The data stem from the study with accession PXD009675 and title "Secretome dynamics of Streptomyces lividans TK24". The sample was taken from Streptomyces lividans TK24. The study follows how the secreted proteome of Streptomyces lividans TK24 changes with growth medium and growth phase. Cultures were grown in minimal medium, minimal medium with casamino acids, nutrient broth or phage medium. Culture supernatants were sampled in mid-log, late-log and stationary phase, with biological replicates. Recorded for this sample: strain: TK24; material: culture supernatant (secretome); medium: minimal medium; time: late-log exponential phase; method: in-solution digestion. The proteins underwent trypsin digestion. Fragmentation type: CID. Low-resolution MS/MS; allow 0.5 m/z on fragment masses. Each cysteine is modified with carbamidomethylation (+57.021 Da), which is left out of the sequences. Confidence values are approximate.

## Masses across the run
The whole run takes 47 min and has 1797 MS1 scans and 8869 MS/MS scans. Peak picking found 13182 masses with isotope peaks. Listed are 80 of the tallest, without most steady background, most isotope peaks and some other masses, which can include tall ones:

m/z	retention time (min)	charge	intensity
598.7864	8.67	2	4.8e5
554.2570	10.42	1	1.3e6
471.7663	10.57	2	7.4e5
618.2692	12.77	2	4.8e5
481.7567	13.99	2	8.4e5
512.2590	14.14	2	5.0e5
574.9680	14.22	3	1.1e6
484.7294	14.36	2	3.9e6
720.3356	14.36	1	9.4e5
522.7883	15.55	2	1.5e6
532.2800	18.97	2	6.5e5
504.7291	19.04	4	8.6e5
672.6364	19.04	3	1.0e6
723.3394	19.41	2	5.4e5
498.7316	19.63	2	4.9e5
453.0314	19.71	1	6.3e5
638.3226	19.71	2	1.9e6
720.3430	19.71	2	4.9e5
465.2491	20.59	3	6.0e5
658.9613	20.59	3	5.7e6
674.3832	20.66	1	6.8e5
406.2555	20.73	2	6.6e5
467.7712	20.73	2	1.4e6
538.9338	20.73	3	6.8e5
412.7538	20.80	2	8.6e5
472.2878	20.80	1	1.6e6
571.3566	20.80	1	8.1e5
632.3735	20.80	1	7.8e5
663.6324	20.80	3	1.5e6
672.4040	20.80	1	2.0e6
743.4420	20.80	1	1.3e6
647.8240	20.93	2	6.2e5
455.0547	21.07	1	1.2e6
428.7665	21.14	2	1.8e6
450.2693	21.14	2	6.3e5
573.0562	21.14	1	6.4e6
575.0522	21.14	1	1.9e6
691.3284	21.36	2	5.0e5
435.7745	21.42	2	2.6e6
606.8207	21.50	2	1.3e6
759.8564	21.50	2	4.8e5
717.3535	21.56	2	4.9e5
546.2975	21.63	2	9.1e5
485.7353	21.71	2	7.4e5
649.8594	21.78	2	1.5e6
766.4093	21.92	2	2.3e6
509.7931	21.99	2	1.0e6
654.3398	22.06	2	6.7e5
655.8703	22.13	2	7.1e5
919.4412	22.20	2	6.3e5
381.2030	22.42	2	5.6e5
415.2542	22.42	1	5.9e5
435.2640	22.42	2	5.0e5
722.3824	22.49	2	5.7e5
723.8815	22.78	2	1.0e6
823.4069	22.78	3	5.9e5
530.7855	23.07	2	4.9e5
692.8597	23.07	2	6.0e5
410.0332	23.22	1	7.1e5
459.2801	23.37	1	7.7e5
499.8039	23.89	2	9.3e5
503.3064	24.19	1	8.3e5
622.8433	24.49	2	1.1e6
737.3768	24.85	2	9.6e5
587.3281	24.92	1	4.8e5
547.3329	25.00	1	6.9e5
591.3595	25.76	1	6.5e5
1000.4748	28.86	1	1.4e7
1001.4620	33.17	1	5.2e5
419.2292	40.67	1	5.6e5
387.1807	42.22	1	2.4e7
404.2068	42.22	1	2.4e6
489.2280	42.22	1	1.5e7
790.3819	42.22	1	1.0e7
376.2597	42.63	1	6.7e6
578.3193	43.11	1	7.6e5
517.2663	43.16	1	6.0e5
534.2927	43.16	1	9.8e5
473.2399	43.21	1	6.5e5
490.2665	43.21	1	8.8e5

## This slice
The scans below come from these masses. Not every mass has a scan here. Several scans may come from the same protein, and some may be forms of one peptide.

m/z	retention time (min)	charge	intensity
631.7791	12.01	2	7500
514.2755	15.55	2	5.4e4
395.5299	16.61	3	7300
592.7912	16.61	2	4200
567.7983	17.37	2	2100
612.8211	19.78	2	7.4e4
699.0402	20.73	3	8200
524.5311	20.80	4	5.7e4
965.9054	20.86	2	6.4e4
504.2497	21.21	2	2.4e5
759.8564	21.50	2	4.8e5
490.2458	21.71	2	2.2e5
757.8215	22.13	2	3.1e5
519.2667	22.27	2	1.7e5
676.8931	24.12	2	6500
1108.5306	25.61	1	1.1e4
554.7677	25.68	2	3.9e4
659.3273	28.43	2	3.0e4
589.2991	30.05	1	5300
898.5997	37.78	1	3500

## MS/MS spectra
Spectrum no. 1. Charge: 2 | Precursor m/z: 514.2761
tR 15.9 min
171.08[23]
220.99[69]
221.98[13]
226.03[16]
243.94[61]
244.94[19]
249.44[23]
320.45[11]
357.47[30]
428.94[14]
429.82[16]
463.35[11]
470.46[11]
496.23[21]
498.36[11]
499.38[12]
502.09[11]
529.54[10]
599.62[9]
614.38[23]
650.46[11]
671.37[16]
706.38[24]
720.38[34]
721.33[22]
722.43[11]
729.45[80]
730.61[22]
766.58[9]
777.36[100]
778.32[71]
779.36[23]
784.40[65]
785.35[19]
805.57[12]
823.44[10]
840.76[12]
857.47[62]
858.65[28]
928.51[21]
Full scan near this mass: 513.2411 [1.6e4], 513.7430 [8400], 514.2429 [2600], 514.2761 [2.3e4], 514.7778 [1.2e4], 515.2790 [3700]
Peaks accounted for: 357.47 y3 | 499.38 y5 | 614.38 y6 | 729.45 y7 | 857.47 y8 | 928.51 y9 | 171.08 b2 | 671.37 b7 | 784.40 b8 | 730.61 y7+i | 785.35 b8+i | 858.65 y8+i
Putative IDs: {"VAQDDAALPK": "secure"}

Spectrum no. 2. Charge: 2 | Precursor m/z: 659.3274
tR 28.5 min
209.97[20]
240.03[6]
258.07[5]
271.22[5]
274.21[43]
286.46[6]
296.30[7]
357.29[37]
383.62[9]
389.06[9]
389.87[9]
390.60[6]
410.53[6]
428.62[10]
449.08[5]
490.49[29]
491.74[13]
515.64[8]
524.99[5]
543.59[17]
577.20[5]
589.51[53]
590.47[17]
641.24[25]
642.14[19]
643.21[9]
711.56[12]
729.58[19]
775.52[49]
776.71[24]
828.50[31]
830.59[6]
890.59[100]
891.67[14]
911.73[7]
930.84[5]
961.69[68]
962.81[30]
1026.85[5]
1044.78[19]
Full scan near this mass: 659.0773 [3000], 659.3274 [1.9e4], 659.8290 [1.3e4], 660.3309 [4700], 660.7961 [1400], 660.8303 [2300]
Peaks accounted for: 274.21 y2 | 490.49 y4 | 589.51 y5 | 775.52 y6 | 890.59 y7 | 961.69 y8 | 357.29 b4 | 428.62 b5 | 543.59 b6 | 729.58 b7 | 828.50 b8 | 1044.78 b10 | 410.53 b5-H2O | 711.56 b7-H2O | 911.73 b9-H2O | 590.47 y5+i | 776.71 y6+i | 891.67 y7+i | 962.81 y8+i
Putative IDs: {"ADGLADWVTDVR": "secure"}

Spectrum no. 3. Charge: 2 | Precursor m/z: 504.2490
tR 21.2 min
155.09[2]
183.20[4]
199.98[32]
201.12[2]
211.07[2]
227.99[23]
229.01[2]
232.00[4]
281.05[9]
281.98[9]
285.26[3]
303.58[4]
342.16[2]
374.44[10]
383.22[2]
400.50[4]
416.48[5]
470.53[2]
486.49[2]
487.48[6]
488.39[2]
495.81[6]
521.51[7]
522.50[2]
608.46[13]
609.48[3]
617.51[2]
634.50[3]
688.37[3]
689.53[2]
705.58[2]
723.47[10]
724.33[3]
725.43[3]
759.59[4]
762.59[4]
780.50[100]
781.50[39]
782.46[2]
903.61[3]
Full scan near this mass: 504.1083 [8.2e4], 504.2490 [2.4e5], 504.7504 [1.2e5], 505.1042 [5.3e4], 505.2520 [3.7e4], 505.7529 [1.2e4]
Peaks accounted for: 374.44 y4 | 521.51 y5 | 608.46 y6 | 723.47 y7 | 780.50 y8 | 227.99 b2 | 400.50 b4 | 487.48 b5 | 634.50 b6 | 762.59 y8-H2O | 383.22 b4-NH3 | 617.51 b6-NH3 | 688.37 b7-NH3 | 759.59 b8-NH3 | 199.98 a2 | 488.39 b5+i | 522.50 y5+i | 609.48 y6+i | 724.33 y7+i | 781.50 y8+i
Putative IDs: {"NLGDSFAAGR": "secure"}

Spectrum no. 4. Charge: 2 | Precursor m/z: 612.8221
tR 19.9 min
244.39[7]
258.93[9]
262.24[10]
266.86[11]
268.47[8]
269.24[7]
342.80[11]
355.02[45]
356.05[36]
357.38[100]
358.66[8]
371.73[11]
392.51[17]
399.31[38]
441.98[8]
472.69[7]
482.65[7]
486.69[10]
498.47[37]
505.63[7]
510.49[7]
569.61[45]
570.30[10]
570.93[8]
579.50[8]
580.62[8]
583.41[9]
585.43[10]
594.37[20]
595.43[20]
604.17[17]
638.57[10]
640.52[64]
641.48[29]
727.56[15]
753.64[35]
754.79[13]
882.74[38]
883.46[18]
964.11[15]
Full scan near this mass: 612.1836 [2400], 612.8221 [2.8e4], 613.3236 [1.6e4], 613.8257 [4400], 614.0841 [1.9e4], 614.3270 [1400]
Peaks accounted for: 262.24 y2 | 399.31 y3 | 498.47 y4 | 569.61 y5 | 640.52 y6 | 753.64 y7 | 882.74 y8 | 441.98 y8^2 | 585.43 b6 | 727.56 b8 | 638.57 b7-H2O | 604.17 prec-H2O^2 | 641.48 y6+i | 754.79 y7+i
Putative IDs: {"GGEVELAAVHSR": "secure"}

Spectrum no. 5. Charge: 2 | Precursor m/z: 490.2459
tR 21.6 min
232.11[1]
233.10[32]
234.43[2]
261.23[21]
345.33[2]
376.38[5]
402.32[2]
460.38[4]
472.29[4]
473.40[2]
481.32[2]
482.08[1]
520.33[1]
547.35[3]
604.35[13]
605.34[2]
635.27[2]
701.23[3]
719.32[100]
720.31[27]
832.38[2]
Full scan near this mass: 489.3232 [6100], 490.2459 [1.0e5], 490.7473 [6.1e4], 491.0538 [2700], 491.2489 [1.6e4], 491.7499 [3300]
Peaks accounted for: 232.11 y2 | 345.33 y3 | 460.38 y4 | 547.35 y5 | 604.35 y6 | 719.32 y7 | 261.23 b2 | 376.38 b3 | 520.33 b5 | 635.27 b6 | 701.23 y7-H2O | 233.10 a2 | 481.32 prec-H2O^2 | 605.34 y6+i | 720.31 y7+i
Putative IDs: {"FIDGSDLGR": "secure"}

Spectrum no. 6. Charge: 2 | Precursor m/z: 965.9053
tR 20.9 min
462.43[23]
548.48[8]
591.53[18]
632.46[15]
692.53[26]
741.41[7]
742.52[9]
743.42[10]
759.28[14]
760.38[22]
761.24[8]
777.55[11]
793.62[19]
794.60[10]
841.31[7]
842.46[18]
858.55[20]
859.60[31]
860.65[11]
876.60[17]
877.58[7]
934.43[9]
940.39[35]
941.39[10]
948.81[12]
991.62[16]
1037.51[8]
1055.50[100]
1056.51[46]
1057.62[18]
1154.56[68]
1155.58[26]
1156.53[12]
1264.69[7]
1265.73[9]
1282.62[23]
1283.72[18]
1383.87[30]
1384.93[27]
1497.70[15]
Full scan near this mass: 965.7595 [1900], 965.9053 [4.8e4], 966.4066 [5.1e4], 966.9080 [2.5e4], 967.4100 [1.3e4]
Peaks accounted for: 462.43 y4 | 591.53 y5 | 692.53 y6 | 793.62 y7 | 940.39 y8 | 1055.50 y9 | 1154.56 y10 | 1282.62 y11 | 1383.87 y12 | 1497.70 y13 | 548.48 b5 | 777.55 b7 | 876.60 b8 | 991.62 b9 | 1037.51 y9-H2O | 1264.69 y11-H2O | 1265.73 y11-NH3 | 632.46 b6-NH3 | 760.38 b7-NH3 | 858.55 b8-H2O | 859.60 b8-NH3 | 761.24 b7-NH3+i | 794.60 y7+i | 860.65 b8-NH3+i | 877.58 b8+i | 941.39 y8+i | 1056.51 y9+i | 1155.58 y10+i | 1283.72 y11+i | 1384.93 y12+i
Putative IDs: {"GNDFNTQVDM[Oxidation]TTEGEEK": "secure"}

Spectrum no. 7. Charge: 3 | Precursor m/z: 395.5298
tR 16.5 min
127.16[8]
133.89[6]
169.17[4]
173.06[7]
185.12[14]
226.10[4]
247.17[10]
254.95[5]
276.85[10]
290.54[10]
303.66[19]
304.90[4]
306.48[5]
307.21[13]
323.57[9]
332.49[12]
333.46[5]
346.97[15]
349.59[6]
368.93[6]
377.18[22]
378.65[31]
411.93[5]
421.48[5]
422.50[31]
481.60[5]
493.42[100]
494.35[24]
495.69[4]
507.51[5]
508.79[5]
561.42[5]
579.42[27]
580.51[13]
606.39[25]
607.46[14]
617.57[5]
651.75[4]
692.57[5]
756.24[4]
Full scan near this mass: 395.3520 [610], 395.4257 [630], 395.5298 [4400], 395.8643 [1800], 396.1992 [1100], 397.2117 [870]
Peaks accounted for: 307.21 y2 | 422.50 y3 | 493.42 y4 | 247.17 y4^2 | 606.39 y5 | 303.66 y5^2 | 173.06 b2 | 579.42 b6 | 290.54 b6^2 | 692.57 b7 | 346.97 b7^2 | 561.42 b6-H2O | 494.35 y4+i | 580.51 b6+i
Putative IDs: {"GDGHIVLADCK": "secure"}

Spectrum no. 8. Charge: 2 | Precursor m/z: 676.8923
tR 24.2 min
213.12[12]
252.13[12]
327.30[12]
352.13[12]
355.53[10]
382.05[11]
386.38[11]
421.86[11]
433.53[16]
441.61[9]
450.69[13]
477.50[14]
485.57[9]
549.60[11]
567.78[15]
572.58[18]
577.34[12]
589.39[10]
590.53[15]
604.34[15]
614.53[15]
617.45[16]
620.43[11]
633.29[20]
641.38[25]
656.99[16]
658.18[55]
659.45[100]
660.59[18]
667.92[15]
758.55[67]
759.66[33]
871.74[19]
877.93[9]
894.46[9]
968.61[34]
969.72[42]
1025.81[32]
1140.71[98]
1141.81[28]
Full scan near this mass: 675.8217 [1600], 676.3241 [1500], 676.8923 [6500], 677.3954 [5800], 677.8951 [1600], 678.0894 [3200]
Peaks accounted for: 477.50 y5 | 590.53 y6 | 758.55 y8 | 871.74 y9 | 968.61 y10 | 1025.81 y11 | 1140.71 y12 | 620.43 y13^2 | 213.12 b2 | 572.58 y6-H2O | 577.34 b6-H2O | 667.92 prec-H2O^2 | 759.66 y8+i | 1141.81 y12+i
Putative IDs: {"IVDGPLPAITAGTK": "secure"}

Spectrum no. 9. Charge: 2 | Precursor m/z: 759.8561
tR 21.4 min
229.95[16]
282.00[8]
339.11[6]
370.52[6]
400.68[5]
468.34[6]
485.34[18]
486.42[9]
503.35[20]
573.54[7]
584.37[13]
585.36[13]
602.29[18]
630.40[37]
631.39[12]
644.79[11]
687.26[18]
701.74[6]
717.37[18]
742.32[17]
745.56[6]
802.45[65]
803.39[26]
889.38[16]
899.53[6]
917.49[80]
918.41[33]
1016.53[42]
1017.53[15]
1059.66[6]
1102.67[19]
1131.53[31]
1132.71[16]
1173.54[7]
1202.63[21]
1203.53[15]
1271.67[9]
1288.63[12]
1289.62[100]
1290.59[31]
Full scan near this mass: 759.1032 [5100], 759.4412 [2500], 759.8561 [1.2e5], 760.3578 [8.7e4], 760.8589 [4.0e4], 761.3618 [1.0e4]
Peaks accounted for: 573.54 y5 | 630.40 y6 | 745.56 y7 | 802.45 y8 | 917.49 y9 | 1016.53 y10 | 1131.53 y11 | 1202.63 y12 | 1289.62 y13 | 503.35 b5 | 602.29 b6 | 717.37 b7 | 889.38 b9 | 1173.54 b12 | 1288.63 b13 | 644.79 b13^2 | 899.53 y9-H2O | 1271.67 y13-H2O | 485.34 b5-H2O | 584.37 b6-H2O | 631.39 y6+i | 803.39 y8+i | 918.41 y9+i | 1017.53 y10+i | 1132.71 y11+i | 1203.53 y12+i | 1290.59 y13+i
Putative IDs: {"TQSADVDGDGRADLV": "secure"}

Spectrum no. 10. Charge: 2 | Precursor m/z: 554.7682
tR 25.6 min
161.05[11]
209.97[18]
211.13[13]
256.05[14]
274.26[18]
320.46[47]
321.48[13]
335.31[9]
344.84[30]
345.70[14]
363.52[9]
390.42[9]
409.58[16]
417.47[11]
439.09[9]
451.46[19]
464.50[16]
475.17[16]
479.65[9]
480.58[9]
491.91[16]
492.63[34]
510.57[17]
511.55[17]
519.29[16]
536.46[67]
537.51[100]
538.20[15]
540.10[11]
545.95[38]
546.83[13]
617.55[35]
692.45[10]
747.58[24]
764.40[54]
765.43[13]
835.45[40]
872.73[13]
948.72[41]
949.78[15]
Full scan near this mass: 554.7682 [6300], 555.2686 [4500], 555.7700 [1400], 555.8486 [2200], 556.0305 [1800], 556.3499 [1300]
Peaks accounted for: 161.05 y2 | 274.26 y3 | 492.63 y5 | 617.55 b6 | 764.40 b7 | 835.45 b8 | 948.72 b9 | 545.95 prec-H2O^2 | 765.43 b7+i | 949.78 b9+i
Putative IDs: {"DSSQQAFALAA": "secure"}

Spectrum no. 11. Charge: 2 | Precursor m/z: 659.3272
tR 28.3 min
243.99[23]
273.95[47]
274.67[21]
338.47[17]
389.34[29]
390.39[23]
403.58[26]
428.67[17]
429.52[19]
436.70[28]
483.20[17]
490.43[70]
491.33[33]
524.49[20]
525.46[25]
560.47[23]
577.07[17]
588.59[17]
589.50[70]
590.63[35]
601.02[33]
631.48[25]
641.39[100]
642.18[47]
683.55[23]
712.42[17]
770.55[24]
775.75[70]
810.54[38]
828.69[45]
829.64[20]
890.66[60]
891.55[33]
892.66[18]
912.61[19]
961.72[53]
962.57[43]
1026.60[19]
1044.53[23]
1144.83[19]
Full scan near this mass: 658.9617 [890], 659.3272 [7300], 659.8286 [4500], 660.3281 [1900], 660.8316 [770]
The same precursor as scan 2 and at about the same time. Shared peaks include that scan's b8, b10, y4, y5, y6, y7 and y8.
Peaks accounted for: 389.34 y3 | 490.43 y4 | 589.50 y5 | 775.75 y6 | 890.66 y7 | 961.72 y8 | 828.69 b8 | 1044.53 b10 | 525.46 b6-H2O | 810.54 b8-H2O | 1026.60 b10-H2O | 590.63 y5+i | 829.64 b8+i | 891.55 y7+i
Putative IDs: {"ADGLADWVTDVR": "secure"}

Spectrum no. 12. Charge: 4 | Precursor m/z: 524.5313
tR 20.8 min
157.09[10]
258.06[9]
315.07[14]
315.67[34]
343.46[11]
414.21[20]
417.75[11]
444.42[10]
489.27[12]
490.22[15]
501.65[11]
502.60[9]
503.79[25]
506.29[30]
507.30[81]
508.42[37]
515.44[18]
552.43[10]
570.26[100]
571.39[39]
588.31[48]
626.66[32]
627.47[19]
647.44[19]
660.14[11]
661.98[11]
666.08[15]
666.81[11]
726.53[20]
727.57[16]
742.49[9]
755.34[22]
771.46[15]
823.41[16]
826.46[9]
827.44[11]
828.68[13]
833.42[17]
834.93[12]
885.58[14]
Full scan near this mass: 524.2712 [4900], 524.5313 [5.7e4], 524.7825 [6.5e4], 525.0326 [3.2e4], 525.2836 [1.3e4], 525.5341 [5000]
Peaks accounted for: 726.53 y7 | 626.66 y12^2 | 661.98 y13^2 | 157.09 b2 | 258.06 b3 | 588.31 b6 | 833.42 b17^2 | 570.26 b6-H2O | 755.34 b8-H2O | 826.46 b9-H2O | 827.44 b9-NH3 | 315.67 y6^2 or y3
Putative IDs: {"VGTNTDGKAPSIEVPKADAPK": "secure"}

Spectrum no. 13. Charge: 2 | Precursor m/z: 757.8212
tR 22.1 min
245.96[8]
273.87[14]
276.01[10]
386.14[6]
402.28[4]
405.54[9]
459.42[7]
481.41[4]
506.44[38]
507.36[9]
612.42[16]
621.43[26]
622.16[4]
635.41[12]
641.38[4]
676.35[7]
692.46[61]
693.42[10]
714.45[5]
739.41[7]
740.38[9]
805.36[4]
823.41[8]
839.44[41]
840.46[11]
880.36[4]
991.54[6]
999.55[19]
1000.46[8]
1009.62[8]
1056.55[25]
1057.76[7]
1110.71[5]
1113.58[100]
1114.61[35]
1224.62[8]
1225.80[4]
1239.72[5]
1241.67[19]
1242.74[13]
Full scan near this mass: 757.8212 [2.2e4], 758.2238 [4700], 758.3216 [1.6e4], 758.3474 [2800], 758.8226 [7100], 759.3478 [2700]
Peaks accounted for: 506.44 y4 | 635.41 y5 | 692.46 y6 | 839.44 y7 | 999.55 y8 | 1056.55 y9 | 1113.58 y10 | 1241.67 y11 | 621.43 y11^2 | 714.45 y12^2 | 402.28 b3 | 459.42 b4 | 676.35 b6 | 823.41 b7 | 880.36 b8 | 1009.62 b9 | 1110.71 b10 | 1239.72 b11 | 1224.62 y11-NH3 | 612.42 y11-H2O^2 | 805.36 b7-H2O | 991.54 b9-H2O | 507.36 y4+i | 693.42 y6+i | 840.46 y7+i | 1000.46 y8+i | 1114.61 y10+i | 1225.80 y11-NH3+i | 1242.74 y11+i
Putative IDs: {"SWQGGCFGETETR": "secure"}

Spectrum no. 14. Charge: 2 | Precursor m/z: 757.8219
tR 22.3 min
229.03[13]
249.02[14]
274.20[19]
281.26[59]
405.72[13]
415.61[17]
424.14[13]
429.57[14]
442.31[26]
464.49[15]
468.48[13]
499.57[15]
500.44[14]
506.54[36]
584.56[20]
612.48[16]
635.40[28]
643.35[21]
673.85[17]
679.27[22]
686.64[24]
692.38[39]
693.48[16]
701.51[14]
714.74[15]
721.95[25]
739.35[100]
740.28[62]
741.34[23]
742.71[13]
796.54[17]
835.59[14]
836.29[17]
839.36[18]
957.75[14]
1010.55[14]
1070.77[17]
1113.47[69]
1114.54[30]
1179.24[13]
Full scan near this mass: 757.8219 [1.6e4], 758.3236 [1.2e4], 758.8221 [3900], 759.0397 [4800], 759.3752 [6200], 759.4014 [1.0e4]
Same precursor as scan 13 and at about the same time. The peaks in common include that scan's y5, y6, y7 and y10.
Peaks accounted for: 635.40 y5 | 692.38 y6 | 839.36 y7 | 1113.47 y10 | 274.20 b2 | 612.48 y11-H2O^2 | 442.31 b4-NH3 | 693.48 y6+i | 1114.54 y10+i
Putative IDs: {"SWQGGCFGETETR": "secure"}

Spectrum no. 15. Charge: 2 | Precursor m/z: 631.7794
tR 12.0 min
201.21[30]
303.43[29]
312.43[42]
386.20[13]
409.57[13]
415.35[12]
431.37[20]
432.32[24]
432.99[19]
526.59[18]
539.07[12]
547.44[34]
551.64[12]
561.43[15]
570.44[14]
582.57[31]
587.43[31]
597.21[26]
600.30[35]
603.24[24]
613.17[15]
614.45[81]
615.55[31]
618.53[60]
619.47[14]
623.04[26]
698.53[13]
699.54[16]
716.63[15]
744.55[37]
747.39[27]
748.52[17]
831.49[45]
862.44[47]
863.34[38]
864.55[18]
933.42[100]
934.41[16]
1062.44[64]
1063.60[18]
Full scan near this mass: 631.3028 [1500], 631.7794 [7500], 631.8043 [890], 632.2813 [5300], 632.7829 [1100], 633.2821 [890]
Peaks accounted for: 303.43 y3 | 432.32 y4 | 547.44 y5 | 618.53 y6 | 747.39 y7 | 862.44 y8 | 933.42 y9 | 1062.44 y10 | 582.57 y11^2 | 201.21 b2 | 716.63 b7 | 831.49 b8 | 415.35 y4-NH3 | 698.53 b7-H2O | 623.04 prec-H2O^2 | 619.47 y6+i | 934.41 y9+i | 1063.60 y10+i
Putative IDs: {"VTEADEADEAGR": "secure"}

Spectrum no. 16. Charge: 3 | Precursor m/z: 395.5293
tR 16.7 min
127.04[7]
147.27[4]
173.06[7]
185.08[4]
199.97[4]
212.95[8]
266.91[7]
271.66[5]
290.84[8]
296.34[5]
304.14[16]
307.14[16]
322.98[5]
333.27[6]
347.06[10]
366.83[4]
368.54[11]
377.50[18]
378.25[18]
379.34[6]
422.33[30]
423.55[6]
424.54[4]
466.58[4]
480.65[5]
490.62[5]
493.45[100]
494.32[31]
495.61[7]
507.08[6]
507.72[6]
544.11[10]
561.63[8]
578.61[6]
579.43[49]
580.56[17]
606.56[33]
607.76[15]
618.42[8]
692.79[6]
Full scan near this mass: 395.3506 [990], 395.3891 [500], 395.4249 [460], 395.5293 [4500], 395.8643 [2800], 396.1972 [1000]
The same precursor as scan 7 and at about the same time. The peaks in common include that scan's b2, b6, b7^2, y2, y3, y4, y5 and y5^2.
Peaks accounted for: 147.27 y1 | 307.14 y2 | 422.33 y3 | 493.45 y4 | 606.56 y5 | 304.14 y5^2 | 507.08 y9^2 | 173.06 b2 | 579.43 b6 | 347.06 b7^2 | 494.32 y4+i | 580.56 b6+i
Putative IDs: {"GDGHIVLADCK": "secure"}

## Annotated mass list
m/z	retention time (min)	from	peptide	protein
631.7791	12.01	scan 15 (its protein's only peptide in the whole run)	VTEADEADEAGR	MucB/RseB N-terminal domain-containing protein (A0ABM5R240) (rests on one peptide)
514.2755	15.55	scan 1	VAQDDAALPK	peptidylprolyl isomerase (A0ABM5R8V6)
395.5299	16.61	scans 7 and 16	GDGHIVLADCK	Secreted protein (A0ABM5QX46)
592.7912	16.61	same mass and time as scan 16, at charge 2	GDGHIVLADCK	Secreted protein (A0ABM5QX46)
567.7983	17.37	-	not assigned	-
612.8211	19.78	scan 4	GGEVELAAVHSR	Esterase (A0ABM5QXM2)
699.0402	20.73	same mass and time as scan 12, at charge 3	VGTNTDGKAPSIEVPKADAPK	peptidylprolyl isomerase (A0ABM5R8V6)
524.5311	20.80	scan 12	VGTNTDGKAPSIEVPKADAPK	peptidylprolyl isomerase (A0ABM5R8V6)
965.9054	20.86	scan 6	GNDFNTQVDM[Oxidation]TTEGEEK	Secreted protein (A0ABM5QX46)
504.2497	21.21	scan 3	NLGDSFAAGR	Esterase (A0ABM5QXM2)
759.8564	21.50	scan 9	TQSADVDGDGRADLV	Esterase (A0ABM5QXM2)
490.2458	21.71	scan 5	FIDGSDLGR	Esterase (A0ABM5QXM2)
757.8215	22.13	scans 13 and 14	SWQGGCFGETETR	Esterase (A0ABM5QXM2)
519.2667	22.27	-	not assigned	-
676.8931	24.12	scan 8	IVDGPLPAITAGTK	peptidylprolyl isomerase (A0ABM5R8V6)
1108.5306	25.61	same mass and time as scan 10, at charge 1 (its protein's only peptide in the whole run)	DSSQQAFALAA	Proteolysis tag peptide encoded by tmRNA Strep_coeli_A32 (V6BX33) (rests on one peptide)
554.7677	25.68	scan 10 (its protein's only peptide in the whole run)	DSSQQAFALAA	Proteolysis tag peptide encoded by tmRNA Strep_coeli_A32 (V6BX33) (rests on one peptide)
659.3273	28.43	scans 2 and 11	ADGLADWVTDVR	Esterase (A0ABM5QXM2)
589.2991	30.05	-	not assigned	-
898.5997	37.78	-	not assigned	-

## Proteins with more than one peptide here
- Scans 1, 8 and 12: 3 peptides of peptidylprolyl isomerase (SLIV_29545, A0ABM5R8V6). These scans cover residues 51-64 and 199-229 of its 335 residues.
- Scans 2, 3, 4, 5, 9, 11, 13 and 14: 6 peptides of Esterase (SLIV_07595, A0ABM5QXM2). These scans cover residues 228-252, 260-271, 276-290, 303-312 and 375-383 of its 533 residues.
- Scans 6, 7 and 16: 2 peptides of Secreted protein (SLIV_07150, A0ABM5QX46). These scans cover residues 82-92 and 132-148 of its 180 residues.